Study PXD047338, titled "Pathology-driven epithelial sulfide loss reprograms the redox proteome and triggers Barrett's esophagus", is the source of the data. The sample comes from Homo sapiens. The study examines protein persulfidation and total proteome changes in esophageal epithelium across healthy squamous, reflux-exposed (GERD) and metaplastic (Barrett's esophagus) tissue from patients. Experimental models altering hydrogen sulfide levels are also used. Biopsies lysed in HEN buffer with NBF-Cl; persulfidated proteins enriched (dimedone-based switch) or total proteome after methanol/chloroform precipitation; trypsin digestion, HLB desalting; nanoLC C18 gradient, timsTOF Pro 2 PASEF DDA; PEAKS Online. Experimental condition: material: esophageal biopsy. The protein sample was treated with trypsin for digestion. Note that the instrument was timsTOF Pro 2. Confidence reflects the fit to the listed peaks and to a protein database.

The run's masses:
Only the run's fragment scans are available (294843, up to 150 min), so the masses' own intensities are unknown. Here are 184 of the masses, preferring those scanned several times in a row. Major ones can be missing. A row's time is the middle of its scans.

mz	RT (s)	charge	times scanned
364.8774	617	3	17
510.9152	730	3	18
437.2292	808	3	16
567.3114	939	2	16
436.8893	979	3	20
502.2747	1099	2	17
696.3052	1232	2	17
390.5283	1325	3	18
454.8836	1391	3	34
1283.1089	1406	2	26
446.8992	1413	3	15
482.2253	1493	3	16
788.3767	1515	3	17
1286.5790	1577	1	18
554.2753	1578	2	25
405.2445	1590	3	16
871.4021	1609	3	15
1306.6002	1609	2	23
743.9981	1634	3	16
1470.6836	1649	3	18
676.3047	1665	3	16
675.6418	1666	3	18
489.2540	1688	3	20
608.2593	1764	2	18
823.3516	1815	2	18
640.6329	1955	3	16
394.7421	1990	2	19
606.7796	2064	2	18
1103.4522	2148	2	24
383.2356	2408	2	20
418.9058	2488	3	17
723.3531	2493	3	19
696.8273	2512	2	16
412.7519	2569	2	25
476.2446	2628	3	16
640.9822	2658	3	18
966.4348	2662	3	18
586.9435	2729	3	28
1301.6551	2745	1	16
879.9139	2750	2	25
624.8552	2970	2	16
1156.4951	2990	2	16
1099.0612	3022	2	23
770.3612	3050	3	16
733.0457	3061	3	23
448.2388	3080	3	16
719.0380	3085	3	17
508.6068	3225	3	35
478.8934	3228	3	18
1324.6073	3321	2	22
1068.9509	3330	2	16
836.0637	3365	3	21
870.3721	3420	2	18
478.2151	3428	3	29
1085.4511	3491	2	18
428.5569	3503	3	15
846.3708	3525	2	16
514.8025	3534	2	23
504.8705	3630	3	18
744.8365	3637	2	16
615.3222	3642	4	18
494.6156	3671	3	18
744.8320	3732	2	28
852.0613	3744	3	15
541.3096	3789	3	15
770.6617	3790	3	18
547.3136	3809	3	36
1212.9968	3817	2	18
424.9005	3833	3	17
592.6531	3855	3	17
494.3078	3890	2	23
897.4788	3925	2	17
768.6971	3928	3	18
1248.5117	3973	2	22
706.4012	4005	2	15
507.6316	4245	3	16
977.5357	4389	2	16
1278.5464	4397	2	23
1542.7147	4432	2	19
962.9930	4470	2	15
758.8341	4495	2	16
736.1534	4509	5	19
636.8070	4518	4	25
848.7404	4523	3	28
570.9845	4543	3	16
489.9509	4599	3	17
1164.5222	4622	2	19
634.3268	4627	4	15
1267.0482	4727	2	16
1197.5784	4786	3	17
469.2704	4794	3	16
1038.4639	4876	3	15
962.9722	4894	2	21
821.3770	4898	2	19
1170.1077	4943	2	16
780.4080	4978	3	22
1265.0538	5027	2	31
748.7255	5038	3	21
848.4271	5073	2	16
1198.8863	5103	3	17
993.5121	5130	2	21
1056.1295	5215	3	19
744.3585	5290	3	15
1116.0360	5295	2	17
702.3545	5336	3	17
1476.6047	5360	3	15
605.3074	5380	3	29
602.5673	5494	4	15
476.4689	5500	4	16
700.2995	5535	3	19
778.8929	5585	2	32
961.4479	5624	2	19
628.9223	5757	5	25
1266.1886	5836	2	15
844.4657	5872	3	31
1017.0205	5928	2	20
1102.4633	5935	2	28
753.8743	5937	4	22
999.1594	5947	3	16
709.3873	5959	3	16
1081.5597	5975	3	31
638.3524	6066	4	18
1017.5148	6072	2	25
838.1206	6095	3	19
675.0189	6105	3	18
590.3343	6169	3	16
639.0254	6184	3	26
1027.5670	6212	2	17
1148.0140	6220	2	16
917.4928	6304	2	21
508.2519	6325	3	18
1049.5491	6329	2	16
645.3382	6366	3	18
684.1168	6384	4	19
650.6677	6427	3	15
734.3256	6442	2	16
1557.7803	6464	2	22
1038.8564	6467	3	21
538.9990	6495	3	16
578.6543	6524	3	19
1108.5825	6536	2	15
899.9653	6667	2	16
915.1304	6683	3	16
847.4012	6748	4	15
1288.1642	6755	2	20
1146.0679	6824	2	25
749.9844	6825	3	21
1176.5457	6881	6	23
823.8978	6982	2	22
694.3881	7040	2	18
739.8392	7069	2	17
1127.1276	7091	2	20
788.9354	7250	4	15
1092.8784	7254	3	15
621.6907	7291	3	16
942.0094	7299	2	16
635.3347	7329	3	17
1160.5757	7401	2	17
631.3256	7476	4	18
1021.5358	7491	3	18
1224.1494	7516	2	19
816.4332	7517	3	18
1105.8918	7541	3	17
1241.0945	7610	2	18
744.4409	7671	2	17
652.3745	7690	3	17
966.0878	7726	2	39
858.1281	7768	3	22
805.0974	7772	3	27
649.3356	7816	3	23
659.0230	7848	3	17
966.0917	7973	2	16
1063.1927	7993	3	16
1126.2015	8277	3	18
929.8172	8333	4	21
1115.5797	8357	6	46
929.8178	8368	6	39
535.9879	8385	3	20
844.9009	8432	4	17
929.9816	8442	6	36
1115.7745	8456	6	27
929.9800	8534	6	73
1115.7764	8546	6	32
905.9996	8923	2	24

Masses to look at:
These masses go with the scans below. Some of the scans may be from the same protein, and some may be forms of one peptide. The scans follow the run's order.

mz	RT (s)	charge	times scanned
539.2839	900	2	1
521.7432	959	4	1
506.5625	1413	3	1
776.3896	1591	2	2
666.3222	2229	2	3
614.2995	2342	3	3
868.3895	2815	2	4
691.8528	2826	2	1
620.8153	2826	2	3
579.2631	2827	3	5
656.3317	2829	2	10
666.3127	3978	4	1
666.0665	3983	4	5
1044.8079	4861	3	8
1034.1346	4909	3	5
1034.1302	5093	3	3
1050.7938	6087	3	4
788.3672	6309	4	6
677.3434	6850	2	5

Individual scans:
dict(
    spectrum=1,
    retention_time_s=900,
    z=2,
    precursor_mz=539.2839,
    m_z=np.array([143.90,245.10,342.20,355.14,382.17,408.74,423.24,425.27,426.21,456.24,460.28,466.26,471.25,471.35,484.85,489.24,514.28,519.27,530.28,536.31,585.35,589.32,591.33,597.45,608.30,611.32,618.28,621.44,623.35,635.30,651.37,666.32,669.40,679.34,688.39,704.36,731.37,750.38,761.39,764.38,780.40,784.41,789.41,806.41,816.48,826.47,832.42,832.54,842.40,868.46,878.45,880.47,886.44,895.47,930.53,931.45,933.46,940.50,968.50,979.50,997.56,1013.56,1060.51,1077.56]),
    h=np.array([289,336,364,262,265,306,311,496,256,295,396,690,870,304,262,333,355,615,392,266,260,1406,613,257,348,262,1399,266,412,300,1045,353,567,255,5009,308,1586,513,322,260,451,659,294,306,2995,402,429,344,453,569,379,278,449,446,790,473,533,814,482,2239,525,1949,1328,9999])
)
ID: M(+15.99)NKVELEAK
Chance of being right: 99%
Lower-ranked matches: none
From: Keratin, type II cytoskeletal 5 (KRT5, P13647) (or a close relative), a common contaminant
Peak annotations:
460.28 y4+
589.32 y5+
688.39 y6+
816.48 y7+
408.74 y7++
930.53 y8+
489.24 b4+
618.28 b5+
731.37 b6+
931.45 b8+
842.40 b7-H2O+
530.28 precursor-H2O++
1077.56 precursor+
342.20 int VEL
471.25 int NKVE

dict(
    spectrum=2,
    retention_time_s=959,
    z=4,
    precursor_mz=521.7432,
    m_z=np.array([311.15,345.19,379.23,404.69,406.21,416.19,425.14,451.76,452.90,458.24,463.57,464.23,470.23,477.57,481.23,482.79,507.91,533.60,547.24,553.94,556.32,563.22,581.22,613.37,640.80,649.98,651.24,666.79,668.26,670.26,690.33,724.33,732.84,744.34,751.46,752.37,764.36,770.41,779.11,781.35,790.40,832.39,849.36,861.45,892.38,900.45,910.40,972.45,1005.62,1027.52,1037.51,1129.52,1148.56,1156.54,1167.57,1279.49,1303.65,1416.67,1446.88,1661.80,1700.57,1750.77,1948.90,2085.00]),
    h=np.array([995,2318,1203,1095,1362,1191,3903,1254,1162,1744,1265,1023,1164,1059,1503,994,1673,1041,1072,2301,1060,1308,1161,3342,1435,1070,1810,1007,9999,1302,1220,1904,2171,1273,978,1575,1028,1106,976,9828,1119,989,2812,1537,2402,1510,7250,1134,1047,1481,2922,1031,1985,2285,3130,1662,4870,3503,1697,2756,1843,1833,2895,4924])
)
ID: HGDDLRNTKHEISEM(+31.99)NR
Chance of being right: 90%
Lower-ranked matches: none
From: Keratin, type II cytoskeletal 5 (KRT5, P13647) (or a close relative), a common contaminant
Peak annotations:
581.22 y4+
668.26 y5+
781.35 y6+
910.40 y7+
464.23 y11+++
553.94 y13+++
425.14 b4+
404.69 b7++
1037.51 b9+
1416.67 b12+
752.37 b13++
563.22 y4-H2O+
651.24 y5-NH3+
892.38 b8-NH3+
1156.54 b10-H2O+

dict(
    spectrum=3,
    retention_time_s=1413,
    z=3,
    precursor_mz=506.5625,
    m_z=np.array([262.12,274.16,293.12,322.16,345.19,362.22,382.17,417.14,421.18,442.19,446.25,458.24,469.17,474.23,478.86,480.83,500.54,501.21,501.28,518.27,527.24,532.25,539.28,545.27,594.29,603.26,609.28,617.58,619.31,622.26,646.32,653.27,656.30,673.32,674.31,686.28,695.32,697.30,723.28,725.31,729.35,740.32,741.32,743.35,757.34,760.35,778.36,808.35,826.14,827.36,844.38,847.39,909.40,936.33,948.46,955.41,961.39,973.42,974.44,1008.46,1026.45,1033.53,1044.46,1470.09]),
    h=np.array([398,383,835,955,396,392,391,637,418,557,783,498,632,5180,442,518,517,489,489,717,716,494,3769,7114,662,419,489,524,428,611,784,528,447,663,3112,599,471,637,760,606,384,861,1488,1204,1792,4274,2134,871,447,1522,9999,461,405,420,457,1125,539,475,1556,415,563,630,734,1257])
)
ID: SRTEAESW(+31.99)YQTK
Chance of being right: 90%
Lower-ranked matches: none
From: Keratin, type II cytoskeletal 5 (KRT5, P13647) (or a close relative), a common contaminant
Peak annotations:
539.28 y4+
757.34 y5+
844.38 y6+
973.42 y7+
1044.46 y8+
345.19 b3+
474.23 b4+
545.27 b5+
674.31 b6+
740.32 y5-NH3+
827.36 y6-NH3+
955.41 y7-H2O+
1026.45 y8-H2O+
656.30 b6-H2O+
961.39 b8-H2O+
646.32 a6+
458.24 int RTEA
469.17 int SW(+31.99)Y

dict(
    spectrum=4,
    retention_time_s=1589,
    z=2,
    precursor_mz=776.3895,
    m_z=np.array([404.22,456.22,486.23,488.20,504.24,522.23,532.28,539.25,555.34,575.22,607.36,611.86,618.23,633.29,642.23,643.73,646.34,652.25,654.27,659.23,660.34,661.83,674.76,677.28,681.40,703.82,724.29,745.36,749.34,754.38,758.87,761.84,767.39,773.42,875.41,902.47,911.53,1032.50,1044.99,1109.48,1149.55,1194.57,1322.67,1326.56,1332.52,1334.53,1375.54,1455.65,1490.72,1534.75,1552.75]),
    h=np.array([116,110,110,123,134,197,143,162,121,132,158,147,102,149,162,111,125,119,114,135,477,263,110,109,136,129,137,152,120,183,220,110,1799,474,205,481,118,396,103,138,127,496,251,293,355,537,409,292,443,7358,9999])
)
ID: QTKYEELQQTAGR
Chance of being right: 98%
Lower-ranked matches: none
From: Keratin, type II cytoskeletal 5 (KRT5, P13647) (or a close relative), a common contaminant
Peak annotations:
404.22 y4+
532.28 y5+
660.34 y6+
773.42 y7+
902.47 y8+
1194.57 y10+
1322.67 y11+
661.83 y11++
504.24 b4-NH3+
633.29 b5-NH3+
875.41 b7-NH3+
767.39 precursor-H2O++

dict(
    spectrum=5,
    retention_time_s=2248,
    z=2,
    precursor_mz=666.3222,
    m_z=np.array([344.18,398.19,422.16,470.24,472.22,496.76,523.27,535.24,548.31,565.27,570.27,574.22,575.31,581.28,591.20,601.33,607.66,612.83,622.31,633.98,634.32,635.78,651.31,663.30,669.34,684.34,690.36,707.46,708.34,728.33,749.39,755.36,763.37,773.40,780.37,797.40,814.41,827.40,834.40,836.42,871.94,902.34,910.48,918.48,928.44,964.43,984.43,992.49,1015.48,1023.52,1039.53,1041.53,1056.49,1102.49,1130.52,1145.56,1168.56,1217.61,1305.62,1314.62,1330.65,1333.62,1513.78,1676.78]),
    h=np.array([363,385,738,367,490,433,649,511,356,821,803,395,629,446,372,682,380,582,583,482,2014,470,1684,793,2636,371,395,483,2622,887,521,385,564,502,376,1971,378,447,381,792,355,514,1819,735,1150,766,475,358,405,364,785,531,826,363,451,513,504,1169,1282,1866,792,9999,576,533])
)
ID: YEELQQTAGRH
Chance of being right: 99%
Lower-ranked matches: none
From: Keratin, type II cytoskeletal 5 (KRT5, P13647) (or a close relative), a common contaminant
Peak annotations:
669.34 y6+
797.40 y7+
910.48 y8+
1039.53 y9+
1168.56 y10+
422.16 b3+
535.24 b4+
663.30 b5+
523.27 y5-H2O+
780.37 y7-NH3+

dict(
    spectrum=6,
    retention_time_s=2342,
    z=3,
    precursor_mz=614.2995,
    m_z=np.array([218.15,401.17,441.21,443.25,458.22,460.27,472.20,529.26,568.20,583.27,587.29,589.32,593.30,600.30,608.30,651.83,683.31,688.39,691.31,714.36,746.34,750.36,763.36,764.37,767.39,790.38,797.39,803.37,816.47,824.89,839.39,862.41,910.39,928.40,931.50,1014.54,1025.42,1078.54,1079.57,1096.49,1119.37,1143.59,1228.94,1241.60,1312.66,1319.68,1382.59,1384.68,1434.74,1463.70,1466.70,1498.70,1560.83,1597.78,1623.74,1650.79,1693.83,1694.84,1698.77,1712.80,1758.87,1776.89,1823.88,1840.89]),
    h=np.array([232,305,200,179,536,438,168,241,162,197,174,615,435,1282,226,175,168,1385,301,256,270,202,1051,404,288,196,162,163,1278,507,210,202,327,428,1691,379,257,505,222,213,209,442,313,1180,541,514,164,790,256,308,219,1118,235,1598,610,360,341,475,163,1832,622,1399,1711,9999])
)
Compared with scan 1, this peptide measures about 763.32 Da heavier. Shared peaks include scan 1's y4+, y5+, y6+ and y7+.
ID: KDVDAAYM(+15.99)N(+0.98)KVELEAK
Chance of being right: 99%
Lower-ranked matches: none
From: Keratin, type II cytoskeletal 5 (KRT5, P13647) (or a close relative), a common contaminant
Peak annotations:
218.15 y2+
460.27 y4+
589.32 y5+
688.39 y6+
816.47 y7+
931.50 y8+
1078.54 y9+
1241.60 y10+
1312.66 y11+
1498.70 y13+
1597.78 y14+
1712.80 y15+
458.22 b4+
529.26 b5+
600.30 b6+
763.36 b7+
910.39 b8+
1025.42 b9+
691.31 b12++
1623.74 b14+
443.25 y4-NH3+
1014.54 y9-CH4SO+
1319.68 y12-CH4SO+
790.38 y14-H2O++
583.27 b6-NH3+
746.34 b7-NH3+
803.37 b14-H2O++
839.39 b15-NH3++
608.30 precursor-H2O+++
1840.89 precursor+
401.17 int DVDA

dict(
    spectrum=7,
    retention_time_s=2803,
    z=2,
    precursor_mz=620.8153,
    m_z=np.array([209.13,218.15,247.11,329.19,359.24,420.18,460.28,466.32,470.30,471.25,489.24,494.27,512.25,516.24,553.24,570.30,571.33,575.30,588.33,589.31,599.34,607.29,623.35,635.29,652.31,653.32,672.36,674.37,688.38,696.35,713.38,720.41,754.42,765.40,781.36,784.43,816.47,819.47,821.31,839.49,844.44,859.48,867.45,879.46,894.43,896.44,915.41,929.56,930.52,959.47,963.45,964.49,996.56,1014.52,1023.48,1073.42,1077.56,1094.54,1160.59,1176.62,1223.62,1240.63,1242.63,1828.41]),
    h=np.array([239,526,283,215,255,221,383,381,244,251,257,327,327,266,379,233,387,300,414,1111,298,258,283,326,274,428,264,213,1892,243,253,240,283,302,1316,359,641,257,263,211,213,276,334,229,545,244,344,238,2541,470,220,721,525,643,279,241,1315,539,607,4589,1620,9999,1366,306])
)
Compared with scan 1, the neutral mass is about 163.06 Da heavier. Shared peaks include scan 1's y4+, y5+, y6+, y7+ and y8+. Shifted by that mass: that scan's b4+ to 652.31 (b5+ here), b5+ to 781.36 (b6+ here), b6+ to 894.43 (b7+ here), b8+ to 1094.54 (b9+ here).
ID: YM(+15.99)NKVELEAK
Chance of being right: 99%
Lower-ranked matches: none
From: Keratin, type II cytoskeletal 5 (KRT5, P13647) (or a close relative), a common contaminant
Peak annotations:
218.15 y2+
460.28 y4+
589.31 y5+
688.38 y6+
816.47 y7+
930.52 y8+
1077.56 y9+
553.24 b4+
652.31 b5+
781.36 b6+
894.43 b7+
1023.48 b8+
512.25 b8++
1094.54 b9+
247.11 b2-CH4SO+
635.29 b5-NH3+
959.47 b8-CH4SO+
471.25 int NKVE

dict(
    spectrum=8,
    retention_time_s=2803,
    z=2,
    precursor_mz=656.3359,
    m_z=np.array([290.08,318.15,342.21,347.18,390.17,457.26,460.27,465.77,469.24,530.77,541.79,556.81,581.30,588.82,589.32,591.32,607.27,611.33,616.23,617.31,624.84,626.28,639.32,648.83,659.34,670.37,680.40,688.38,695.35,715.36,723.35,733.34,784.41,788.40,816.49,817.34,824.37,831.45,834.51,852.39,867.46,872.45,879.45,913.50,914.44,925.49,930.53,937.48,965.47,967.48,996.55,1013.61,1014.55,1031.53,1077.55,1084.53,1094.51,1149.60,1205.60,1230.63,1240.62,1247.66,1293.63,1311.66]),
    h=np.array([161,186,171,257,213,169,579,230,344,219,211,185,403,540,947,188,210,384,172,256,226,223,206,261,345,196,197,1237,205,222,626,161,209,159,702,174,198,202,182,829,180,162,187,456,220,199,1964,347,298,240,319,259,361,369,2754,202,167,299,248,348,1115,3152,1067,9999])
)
Relative to scan 7, the neutral mass is about 71.04 Da heavier. Recurring here: that scan's y4+, y5+, y6+, y7+, y8+ and y9+. Shifted by that mass: that scan's b5+ to 723.35 (b6+ here), b6+ to 852.39 (b7+ here), b7+ to 965.47 (b8+ here), b8+ to 1094.51 (b9+ here).
ID: AYM(+15.99)NKVELEAK
Chance of being right: 99%
Lower-ranked matches: none
From: Keratin, type II cytoskeletal 5 (KRT5, P13647) (or a close relative), a common contaminant
Peak annotations:
460.27 y4+
589.32 y5+
688.38 y6+
816.49 y7+
930.53 y8+
465.77 y8++
1077.55 y9+
1240.62 y10+
723.35 b6+
852.39 b7+
965.47 b8+
1094.51 b9+
670.37 y6-H2O+
913.50 y8-NH3+
457.26 y8-NH3++
530.77 y9-NH3++
659.34 b6-CH4SO+
788.40 b7-CH4SO+
695.35 a6+
1311.66 precursor+
342.21 int NKV

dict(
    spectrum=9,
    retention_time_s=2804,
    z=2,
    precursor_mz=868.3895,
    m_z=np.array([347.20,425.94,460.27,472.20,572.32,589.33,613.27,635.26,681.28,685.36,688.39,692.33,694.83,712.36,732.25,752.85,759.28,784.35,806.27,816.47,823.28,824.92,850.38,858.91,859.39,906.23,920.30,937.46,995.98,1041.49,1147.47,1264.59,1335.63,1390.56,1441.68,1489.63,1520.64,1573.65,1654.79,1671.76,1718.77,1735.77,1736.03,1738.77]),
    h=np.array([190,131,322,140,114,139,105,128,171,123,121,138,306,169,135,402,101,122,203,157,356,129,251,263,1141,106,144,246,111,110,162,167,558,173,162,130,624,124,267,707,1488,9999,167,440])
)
ID: no peptide assigned

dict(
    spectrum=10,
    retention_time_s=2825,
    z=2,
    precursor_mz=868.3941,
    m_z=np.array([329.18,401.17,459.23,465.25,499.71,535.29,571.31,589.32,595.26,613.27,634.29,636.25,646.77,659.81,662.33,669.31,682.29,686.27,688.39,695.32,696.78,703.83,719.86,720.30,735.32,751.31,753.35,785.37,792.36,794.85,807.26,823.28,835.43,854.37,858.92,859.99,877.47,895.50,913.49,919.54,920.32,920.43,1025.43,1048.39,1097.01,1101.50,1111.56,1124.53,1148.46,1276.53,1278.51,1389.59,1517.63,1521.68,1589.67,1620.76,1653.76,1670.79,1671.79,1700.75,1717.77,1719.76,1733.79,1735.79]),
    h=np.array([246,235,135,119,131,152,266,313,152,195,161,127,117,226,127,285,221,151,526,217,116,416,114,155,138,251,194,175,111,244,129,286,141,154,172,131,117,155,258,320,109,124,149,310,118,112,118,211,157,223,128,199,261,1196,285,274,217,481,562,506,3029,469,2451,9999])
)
ID: no reliable match

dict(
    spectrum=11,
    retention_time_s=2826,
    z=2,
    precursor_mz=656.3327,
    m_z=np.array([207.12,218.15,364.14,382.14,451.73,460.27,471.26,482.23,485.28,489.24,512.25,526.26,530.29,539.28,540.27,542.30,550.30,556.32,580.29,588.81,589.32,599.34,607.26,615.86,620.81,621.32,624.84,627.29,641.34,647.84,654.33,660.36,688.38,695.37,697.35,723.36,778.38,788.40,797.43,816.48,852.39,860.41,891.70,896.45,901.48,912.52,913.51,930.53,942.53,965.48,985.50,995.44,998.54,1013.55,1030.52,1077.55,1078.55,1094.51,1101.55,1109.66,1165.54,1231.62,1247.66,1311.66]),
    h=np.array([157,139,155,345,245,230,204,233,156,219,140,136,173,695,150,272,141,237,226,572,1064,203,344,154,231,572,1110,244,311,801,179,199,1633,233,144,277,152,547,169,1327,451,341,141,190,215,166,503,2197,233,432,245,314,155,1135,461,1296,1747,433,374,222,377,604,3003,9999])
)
The same precursor as scan 8 and at about the same time. Recurring here: scan 8's b8+, b9+, y4+, y5+, y6+, y7+, y8+ and y9+.
ID: AYM(+15.99)NKVELEAK
Chance of being right: 99%
Lower-ranked matches: none
From: Keratin, type II cytoskeletal 5 (KRT5, P13647) (or a close relative), a common contaminant
Peak annotations:
218.15 y2+
460.27 y4+
589.32 y5+
688.38 y6+
816.48 y7+
930.53 y8+
1077.55 y9+
539.28 y9++
620.81 y10++
382.14 b3+
723.36 b6+
852.39 b7+
965.48 b8+
1094.51 b9+
1165.54 b10+
912.52 y8-H2O+
913.51 y8-NH3+
530.29 y9-H2O++
588.81 y10-CH4SO++
607.26 b5-NH3+
788.40 b7-CH4SO+
901.48 b8-CH4SO+
1030.52 b9-CH4SO+
1101.55 b10-CH4SO+
1311.66 precursor+
471.26 int NKVE
489.24 int M(+15.99)NKV
1078.55 y9+ 13C

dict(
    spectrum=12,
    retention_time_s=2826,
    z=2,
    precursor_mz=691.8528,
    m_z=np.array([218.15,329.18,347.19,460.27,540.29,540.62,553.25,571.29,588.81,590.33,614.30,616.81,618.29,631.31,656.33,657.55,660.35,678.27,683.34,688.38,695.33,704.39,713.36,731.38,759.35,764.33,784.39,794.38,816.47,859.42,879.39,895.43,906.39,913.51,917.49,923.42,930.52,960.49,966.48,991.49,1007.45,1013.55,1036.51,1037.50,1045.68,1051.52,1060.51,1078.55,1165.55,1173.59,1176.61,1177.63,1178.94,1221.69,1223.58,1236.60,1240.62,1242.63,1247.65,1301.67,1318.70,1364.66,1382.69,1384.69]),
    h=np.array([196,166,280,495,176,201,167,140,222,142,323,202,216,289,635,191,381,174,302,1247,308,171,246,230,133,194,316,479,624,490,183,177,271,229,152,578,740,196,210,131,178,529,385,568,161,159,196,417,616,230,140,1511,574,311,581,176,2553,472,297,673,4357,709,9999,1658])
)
Relative to scan 8, the neutral mass is about 71.03 Da heavier. Shared peaks include that scan's y4+, y6+, y8+ and y10+. Moved by the same mass: that scan's b6+ to 794.38 (b7+ here), b7+ to 923.42 (b8+ here), b8+ to 1036.51 (b9+ here), b9+ to 1165.55 (b10+ here).
ID: AAYM(+15.99)NKVELEAK
Chance of being right: 99%
Lower-ranked matches: none
From: Keratin, type II cytoskeletal 5 (KRT5, P13647) (or a close relative), a common contaminant
Peak annotations:
218.15 y2+
347.19 y3+
460.27 y4+
688.38 y6+
930.52 y8+
1240.62 y10+
656.33 y11++
695.33 b6+
794.38 b7+
923.42 b8+
1036.51 b9+
1165.55 b10+
1236.60 b11+
329.18 y3-H2O+
913.51 y8-NH3+
1013.55 y9-CH4SO+
1176.61 y10-CH4SO+
1223.58 y10-NH3+
1247.65 y11-CH4SO+
859.42 b8-CH4SO+
906.39 b8-NH3+
895.43 a8+
683.34 precursor-NH3++
1382.69 precursor+

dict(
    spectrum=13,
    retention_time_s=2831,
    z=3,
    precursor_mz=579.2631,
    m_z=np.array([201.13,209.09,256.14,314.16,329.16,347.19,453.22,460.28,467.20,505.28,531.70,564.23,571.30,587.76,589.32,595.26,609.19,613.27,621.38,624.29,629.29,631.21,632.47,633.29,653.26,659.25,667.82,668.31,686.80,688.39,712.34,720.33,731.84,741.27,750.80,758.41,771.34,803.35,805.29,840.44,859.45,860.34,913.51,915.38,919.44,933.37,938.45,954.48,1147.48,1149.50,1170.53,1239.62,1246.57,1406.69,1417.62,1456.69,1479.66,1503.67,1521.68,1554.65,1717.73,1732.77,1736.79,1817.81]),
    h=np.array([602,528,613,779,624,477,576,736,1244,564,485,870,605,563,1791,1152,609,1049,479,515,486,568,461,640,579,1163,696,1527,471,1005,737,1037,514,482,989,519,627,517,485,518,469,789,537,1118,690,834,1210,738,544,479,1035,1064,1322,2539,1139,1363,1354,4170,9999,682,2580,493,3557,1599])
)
ID: DVDAAYM(+15.99)NKVELEAK plus an aluminium ion in place of three protons (+23.958 Da), site not determined
Chance of being right: 90%
Lower-ranked matches: none
From: Keratin, type II cytoskeletal 5 (KRT5, P13647) (or a close relative), a common contaminant
Peak annotations:
347.19 y3+
460.28 y4+
613.27 y5+
712.34 y6+
840.44 y7+
954.48 y8+
668.31 y11++
1521.68 y13+
595.26 y5-H2O+
1246.57 y10-H2O+
624.29 y10-NH3++
1503.67 y13-H2O+
686.80 b12-NH3++
750.80 b13-H2O++

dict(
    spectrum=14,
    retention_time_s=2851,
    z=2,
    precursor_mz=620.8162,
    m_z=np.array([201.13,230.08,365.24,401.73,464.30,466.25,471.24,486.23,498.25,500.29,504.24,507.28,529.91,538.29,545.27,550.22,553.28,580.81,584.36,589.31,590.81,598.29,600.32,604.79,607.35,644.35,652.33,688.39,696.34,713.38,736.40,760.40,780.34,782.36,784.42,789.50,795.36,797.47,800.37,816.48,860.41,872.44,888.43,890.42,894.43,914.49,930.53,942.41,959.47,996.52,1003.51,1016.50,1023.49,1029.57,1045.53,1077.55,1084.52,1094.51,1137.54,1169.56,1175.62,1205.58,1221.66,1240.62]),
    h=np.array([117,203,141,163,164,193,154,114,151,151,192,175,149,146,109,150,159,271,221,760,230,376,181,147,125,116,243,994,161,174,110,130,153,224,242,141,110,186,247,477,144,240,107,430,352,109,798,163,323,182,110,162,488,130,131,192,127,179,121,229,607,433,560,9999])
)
The same precursor as scan 7. The peaks in common include scan 7's b7+, b8+, b9+, y5+, y6+, y7+, y8+ and y9+.
ID: YM(+15.99)NKVELEAK
Chance of being right: 99%
Lower-ranked matches: none
From: Keratin, type II cytoskeletal 5 (KRT5, P13647) (or a close relative), a common contaminant
Peak annotations:
589.31 y5+
688.39 y6+
816.48 y7+
930.53 y8+
1077.55 y9+
894.43 b7+
1023.49 b8+
1094.51 b9+
201.13 y2-NH3+
959.47 b8-CH4SO+
1240.62 precursor+

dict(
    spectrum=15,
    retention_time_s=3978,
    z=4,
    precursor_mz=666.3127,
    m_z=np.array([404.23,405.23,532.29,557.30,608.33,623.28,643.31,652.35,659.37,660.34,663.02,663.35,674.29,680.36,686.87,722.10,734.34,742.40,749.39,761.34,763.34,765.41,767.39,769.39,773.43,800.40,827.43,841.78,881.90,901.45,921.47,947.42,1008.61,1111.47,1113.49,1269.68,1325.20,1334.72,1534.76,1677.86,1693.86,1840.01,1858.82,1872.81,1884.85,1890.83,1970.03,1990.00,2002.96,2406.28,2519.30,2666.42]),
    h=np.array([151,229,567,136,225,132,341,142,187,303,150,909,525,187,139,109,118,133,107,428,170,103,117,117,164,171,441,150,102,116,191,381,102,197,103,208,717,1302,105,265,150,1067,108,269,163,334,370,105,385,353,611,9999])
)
ID: SRTEAESWYQTKYEELQQTAGR at M+1
Chance of being right: 75%
Lower-ranked matches: SRTEAESWYQ(+0.98)TKYEELQQTAGR, probability 5%
From: Keratin, type II cytoskeletal 5 (KRT5, P13647) (or a close relative), a common contaminant
Peak annotations under the best match:
404.23 y4+
532.29 y5+
660.34 y6+
773.43 y7+
947.42 b8+
734.34 b12++
1534.76 y13-NH3+
767.39 y13-H2O++

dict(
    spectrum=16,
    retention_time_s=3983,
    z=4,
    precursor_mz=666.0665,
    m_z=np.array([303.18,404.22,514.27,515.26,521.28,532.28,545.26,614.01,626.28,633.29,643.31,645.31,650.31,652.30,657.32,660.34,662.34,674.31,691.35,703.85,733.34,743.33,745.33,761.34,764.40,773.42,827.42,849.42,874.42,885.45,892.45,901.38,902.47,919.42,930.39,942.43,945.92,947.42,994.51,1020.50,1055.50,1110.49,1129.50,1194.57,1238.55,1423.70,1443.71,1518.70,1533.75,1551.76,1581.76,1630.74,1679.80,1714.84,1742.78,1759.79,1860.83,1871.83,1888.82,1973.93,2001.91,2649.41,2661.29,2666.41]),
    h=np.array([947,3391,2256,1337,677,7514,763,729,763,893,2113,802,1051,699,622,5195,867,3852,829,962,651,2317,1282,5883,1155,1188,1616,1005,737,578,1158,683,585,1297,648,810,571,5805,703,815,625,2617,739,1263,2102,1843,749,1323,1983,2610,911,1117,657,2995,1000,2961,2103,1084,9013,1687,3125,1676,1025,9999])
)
Against scan 4, the neutral mass is about 1109.47 Da heavier. Shared peaks include scan 4's y4+, y5+, y6+, y7+, y8+ and y10+.
ID: SRTEAESWYQTKYEELQQTAGR
Chance of being right: 99%
Lower-ranked matches: none
From: Keratin, type II cytoskeletal 5 (KRT5, P13647) (or a close relative), a common contaminant
Peak annotations:
303.18 y3+
404.22 y4+
532.28 y5+
660.34 y6+
773.42 y7+
902.47 y8+
1194.57 y10+
1423.70 y12+
1551.76 y13+
1714.84 y14+
545.26 b5+
674.31 b6+
761.34 b7+
947.42 b8+
1110.49 b9+
1238.55 b10+
1630.74 b13+
1759.79 b14+
1888.82 b15+
2001.91 b16+
1129.50 b18++
514.27 y5-H2O+
515.26 y5-NH3+
643.31 y6-NH3+
885.45 y8-NH3+
703.85 y12-NH3++
1533.75 y13-H2O+
849.42 y14-NH3++
942.43 y15-NH3++
743.33 b7-H2O+
930.39 b8-NH3+
1742.78 b14-NH3+
1871.83 b15-NH3+
919.42 a8+
1860.83 a15+
1973.93 a16+

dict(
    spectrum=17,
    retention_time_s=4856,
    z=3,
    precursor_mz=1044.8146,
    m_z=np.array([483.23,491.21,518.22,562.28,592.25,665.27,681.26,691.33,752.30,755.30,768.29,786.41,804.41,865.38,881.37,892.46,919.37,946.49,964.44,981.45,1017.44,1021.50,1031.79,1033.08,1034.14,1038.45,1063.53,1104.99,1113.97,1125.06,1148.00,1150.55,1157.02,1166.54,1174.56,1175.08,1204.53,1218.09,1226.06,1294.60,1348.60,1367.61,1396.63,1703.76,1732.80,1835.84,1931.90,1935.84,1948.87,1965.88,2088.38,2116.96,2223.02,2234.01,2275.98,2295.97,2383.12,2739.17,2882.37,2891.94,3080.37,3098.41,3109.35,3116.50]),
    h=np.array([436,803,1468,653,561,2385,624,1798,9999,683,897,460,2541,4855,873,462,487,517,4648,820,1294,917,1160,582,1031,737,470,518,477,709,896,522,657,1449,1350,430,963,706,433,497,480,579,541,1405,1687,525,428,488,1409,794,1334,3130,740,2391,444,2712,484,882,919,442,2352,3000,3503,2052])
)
ID: not identified

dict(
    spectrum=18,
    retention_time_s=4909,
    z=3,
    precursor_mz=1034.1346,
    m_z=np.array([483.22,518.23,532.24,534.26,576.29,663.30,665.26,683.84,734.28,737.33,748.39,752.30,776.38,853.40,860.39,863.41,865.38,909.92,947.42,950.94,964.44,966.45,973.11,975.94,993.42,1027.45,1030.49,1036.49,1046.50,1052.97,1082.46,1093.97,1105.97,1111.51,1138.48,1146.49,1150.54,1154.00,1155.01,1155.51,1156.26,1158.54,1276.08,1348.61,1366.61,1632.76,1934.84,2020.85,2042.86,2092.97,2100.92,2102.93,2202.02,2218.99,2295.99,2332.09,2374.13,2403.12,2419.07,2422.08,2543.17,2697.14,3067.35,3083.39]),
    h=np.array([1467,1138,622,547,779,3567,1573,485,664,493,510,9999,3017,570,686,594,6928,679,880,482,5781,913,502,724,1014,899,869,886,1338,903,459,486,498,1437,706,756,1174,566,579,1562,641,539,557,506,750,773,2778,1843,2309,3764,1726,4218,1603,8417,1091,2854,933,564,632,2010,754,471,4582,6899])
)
ID: MFFDAELSQMQT(-18.01)HVSDTSVVLSM(+15.99)DNNR
Chance of being right: 15%
Lower-ranked matches: MFFDAELSQMQTHVS(-18.01)DTSVVLSM(+15.99)DNNR, probability 10%; MFFDAELSQMQTHVSDT(-18.01)SVVLSM(+15.99)DNNR, probability 5%; MFFDAELSQMQTHVSD(-18.01)TSVVLSM(+15.99)DNNR, probability 5%
Positional isomers that this scan does not fully resolve.
From: Keratin, type II cytoskeletal 5 (KRT5, P13647) (or a close relative), a common contaminant, if the peptide is right
Peak annotations under the best match:
518.23 y4+
665.26 y5+
752.30 y6+
865.38 y7+
964.44 y8+
1150.54 y10+
1366.61 y12+
950.94 y17++
975.94 b17++
734.28 y6-H2O+
947.42 y8-NH3+
1046.50 y9-NH3+
1348.61 y12-H2O+
2543.17 y23-NH3+
2020.85 b18-NH3+
2218.99 b20-NH3+
2332.09 b21-NH3+
2419.07 b22-NH3+

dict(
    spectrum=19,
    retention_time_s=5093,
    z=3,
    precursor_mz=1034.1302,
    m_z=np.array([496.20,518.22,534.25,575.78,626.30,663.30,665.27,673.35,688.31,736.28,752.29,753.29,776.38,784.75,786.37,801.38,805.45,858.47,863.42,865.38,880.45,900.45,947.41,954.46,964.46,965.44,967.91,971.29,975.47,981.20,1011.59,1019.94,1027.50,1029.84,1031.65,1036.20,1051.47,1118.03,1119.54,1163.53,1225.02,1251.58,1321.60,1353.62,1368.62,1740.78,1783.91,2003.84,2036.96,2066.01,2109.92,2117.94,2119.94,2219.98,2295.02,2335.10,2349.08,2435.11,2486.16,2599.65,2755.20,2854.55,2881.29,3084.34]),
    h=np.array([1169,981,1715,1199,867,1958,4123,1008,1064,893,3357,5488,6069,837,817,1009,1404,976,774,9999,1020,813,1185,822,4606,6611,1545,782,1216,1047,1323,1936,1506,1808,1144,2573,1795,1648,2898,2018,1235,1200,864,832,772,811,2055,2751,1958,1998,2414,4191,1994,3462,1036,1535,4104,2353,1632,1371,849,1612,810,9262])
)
ID: MFFDAELSQMQT(-18.01)HVSDTSVVLSM(+15.99)DNNR
Chance of being right: 10%
Lower-ranked matches: MFFD(-18.01)AELSQMQTHVSDTSVVLSM(+15.99)DNNR, probability 5%; MFFDAELSQMQTHVSD(-18.01)TSVVLSM(+15.99)DNNR, probability 5%; MFFDAELS(-18.01)QMQTHVSDTSVVLSM(+15.99)DNNR, probability 5%
Positional isomers that this scan does not fully resolve.
From: Keratin, type II cytoskeletal 5 (KRT5, P13647) (or a close relative), a common contaminant, if the peptide is right
Peak annotations under the best match:
518.22 y4+
665.27 y5+
752.29 y6+
865.38 y7+
964.46 y8+
575.78 y10++
1251.58 y11+
626.30 y11++
2349.08 b21+
801.38 y7-CH4SO+
900.45 y8-CH4SO+
947.41 y8-NH3+
1051.47 b9-H2O+
2119.94 b19-NH3+

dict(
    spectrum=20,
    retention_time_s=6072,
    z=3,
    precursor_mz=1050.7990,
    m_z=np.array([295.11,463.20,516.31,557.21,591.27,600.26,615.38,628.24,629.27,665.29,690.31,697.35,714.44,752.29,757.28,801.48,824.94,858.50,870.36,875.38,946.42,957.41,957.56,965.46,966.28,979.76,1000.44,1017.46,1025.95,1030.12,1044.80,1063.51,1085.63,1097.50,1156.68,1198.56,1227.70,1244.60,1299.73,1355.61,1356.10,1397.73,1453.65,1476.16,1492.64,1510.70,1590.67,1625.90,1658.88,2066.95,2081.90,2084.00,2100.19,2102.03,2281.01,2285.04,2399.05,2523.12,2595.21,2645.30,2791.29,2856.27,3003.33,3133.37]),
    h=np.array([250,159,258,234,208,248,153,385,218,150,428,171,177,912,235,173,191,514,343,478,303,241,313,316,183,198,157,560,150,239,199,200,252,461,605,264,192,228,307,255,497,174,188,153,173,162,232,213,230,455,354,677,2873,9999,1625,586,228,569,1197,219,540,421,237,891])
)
ID: M(+15.99)FFDAELSQMQTHVSDTSVVLSM(+31.99)DNNR
Chance of being right: 20%
Lower-ranked matches: M(+15.99)FFDAELSQM(+31.99)QTHVSDTSVVLSMDNNR, probability 15%
Positional isomers that this scan does not fully resolve.
From: Keratin, type II cytoskeletal 5 (KRT5, P13647) (or a close relative), a common contaminant, if the peptide is right
Peak annotations under the best match:
1097.50 y19++
2281.01 y20+
2523.12 y22+
2856.27 y25+
3003.33 y26+
295.11 b2+
557.21 b4+
628.24 b5+
757.28 b6+
870.36 b7+
957.41 b8+
1044.80 precursor-H2O+++

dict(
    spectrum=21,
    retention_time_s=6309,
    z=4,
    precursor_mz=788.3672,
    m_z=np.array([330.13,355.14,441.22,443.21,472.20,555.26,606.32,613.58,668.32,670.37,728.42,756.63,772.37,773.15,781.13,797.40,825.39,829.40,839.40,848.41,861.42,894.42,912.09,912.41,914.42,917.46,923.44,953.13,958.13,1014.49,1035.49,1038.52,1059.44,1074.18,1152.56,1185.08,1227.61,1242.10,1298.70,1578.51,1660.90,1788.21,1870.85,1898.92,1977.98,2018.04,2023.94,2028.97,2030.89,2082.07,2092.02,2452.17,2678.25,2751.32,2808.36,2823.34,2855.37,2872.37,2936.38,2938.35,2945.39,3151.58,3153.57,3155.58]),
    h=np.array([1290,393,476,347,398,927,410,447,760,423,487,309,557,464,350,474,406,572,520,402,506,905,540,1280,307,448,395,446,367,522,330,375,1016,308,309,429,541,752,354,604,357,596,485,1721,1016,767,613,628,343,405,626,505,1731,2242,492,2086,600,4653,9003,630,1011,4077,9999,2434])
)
ID: DVDAAYM(+15.99)NKVELEAKVDALM(+31.99)DEINFMK
Chance of being right: 20%
Lower-ranked matches: DVDAAYM(+15.99)NKVELEAKVDALMDEINFM(+31.99)K, probability 5%
Positional isomers that this scan does not fully resolve.
From: Keratin, type II cytoskeletal 5 (KRT5, P13647) (or a close relative), a common contaminant, if the peptide is right
Peak annotations under the best match:
1059.44 y8+
1898.92 y16+
1014.49 y17++
1185.08 y20++
839.40 y21+++
917.46 y23+++
2936.38 y25+
330.13 b3+
472.20 b5+
2092.02 b19+
2872.37 y25-CH4SO+
2855.37 b25-H2O+
772.37 precursor-CH4SO++++

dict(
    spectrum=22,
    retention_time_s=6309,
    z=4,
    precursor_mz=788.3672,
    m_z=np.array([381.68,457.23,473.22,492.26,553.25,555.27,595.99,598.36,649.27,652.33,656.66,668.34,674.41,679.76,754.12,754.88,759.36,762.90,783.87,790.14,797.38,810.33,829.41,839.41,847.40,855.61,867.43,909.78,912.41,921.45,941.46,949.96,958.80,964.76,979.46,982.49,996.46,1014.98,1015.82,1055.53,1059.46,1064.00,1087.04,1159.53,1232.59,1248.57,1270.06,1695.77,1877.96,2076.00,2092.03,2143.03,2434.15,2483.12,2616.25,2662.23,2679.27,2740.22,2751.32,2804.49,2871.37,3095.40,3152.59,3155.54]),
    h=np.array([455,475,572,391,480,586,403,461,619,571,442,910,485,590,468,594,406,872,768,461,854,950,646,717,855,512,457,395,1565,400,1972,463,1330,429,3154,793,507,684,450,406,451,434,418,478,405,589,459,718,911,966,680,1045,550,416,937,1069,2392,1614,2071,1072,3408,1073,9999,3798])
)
ID: DVDAAYMNKVELEAKVDALM(+31.99)DEINFM(+15.99)K
Chance of being right: 35%
Lower-ranked matches: none
From: Keratin, type II cytoskeletal 5 (KRT5, P13647) (or a close relative), a common contaminant, if the peptide is right
Peak annotations:
555.27 y4+
668.34 y5+
797.38 y6+
912.41 y7+
2143.03 y18+
2679.27 y22+
979.46 y25+++
839.41 b15++
2076.00 b19+
2483.12 b22+
2662.23 y22-NH3+
783.87 precursor-H2O++++

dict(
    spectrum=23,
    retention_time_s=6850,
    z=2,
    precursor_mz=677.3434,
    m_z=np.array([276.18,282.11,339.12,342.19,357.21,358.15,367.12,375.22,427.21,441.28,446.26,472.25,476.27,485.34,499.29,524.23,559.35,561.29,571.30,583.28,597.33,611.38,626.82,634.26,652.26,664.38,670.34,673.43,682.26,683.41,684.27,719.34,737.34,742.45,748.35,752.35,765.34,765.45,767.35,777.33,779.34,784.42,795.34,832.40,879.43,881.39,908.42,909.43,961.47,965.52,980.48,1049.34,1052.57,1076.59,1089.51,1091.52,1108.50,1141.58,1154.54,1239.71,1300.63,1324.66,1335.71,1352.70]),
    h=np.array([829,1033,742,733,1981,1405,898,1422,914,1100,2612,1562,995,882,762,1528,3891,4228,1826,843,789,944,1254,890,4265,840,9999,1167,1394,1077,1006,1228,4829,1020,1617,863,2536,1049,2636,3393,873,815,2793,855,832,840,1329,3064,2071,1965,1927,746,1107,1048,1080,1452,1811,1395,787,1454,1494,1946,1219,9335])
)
ID: NLDLDSIIAEVK and an aluminium ion in place of three protons (+23.958 Da), position not fixed by the fragments
Chance of being right: 90%
Lower-ranked matches: none
From: Keratin, type II cytoskeletal 5 (KRT5, P13647) (or a close relative), a common contaminant
Peak annotations:
375.22 y3+
446.26 y4+
682.26 b6+
795.34 b7+
908.42 b8+
1108.50 b10+
357.21 y3-H2O+
777.33 b7-H2O+
339.12 a3+

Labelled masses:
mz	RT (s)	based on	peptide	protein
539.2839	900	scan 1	M(+15.99)NKVELEAK	KRT5 (or a close relative), a contaminant
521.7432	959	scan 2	HGDDLRNTKHEISEM(+31.99)NR	KRT5 (or a close relative), a contaminant
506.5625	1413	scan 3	SRTEAESW(+31.99)YQTK	KRT5 (or a close relative), a contaminant
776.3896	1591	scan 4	QTKYEELQQTAGR	KRT5 (or a close relative), a contaminant
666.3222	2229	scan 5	YEELQQTAGRH	KRT5 (or a close relative), a contaminant
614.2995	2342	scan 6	KDVDAAYM(+15.99)N(+0.98)KVELEAK	KRT5 (or a close relative), a contaminant
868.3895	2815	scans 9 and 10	unknown	-
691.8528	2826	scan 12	AAYM(+15.99)NKVELEAK	KRT5 (or a close relative), a contaminant
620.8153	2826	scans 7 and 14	YM(+15.99)NKVELEAK	KRT5 (or a close relative), a contaminant
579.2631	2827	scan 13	DVDAAYM(+15.99)NKVELEAK with an aluminium ion in place of three protons (+23.958 Da) (unlocalised)	KRT5 (or a close relative), a contaminant
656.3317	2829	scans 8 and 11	AYM(+15.99)NKVELEAK	KRT5 (or a close relative), a contaminant
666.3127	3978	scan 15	SRTEAESWYQTKYEELQQTAGR at M+1 (modification uncertain)	KRT5 (or a close relative), a contaminant
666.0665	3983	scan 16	SRTEAESWYQTKYEELQQTAGR	KRT5 (or a close relative), a contaminant
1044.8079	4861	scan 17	unknown	-
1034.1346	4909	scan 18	MFFDAELSQMQT(-18.01)HVSDTSVVLSM(+15.99)DNNR (only a guess)	KRT5 (or a close relative), a contaminant, if the peptide is right
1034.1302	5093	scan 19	MFFDAELSQMQT(-18.01)HVSDTSVVLSM(+15.99)DNNR (only a guess)	KRT5 (or a close relative), a contaminant, if the peptide is right
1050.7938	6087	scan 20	M(+15.99)FFDAELSQMQTHVSDTSVVLSM(+31.99)DNNR (only a guess)	KRT5 (or a close relative), a contaminant, if the peptide is right
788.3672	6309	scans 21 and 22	DVDAAYMNKVELEAKVDALM(+31.99)DEINFM(+15.99)K (only a guess)	KRT5 (or a close relative), a contaminant, if the peptide is right
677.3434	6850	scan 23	NLDLDSIIAEVK and an aluminium ion in place of three protons (+23.958 Da), position not fixed by the fragments	KRT5 (or a close relative), a contaminant

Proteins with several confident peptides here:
- Scans 1, 2, 3, 4, 5, 6, 7, 8, 11, 12, 13, 14, 15, 16 and 23: 12 peptides of Keratin, type II cytoskeletal 5 (KRT5, P13647), a common contaminant. These scans cover residues 277-292, 332-343 and 353-391 of its 590 residues. 7 of the peptides could also come from a close relative. Scans 18, 19, 20, 21 and 22 may belong here too.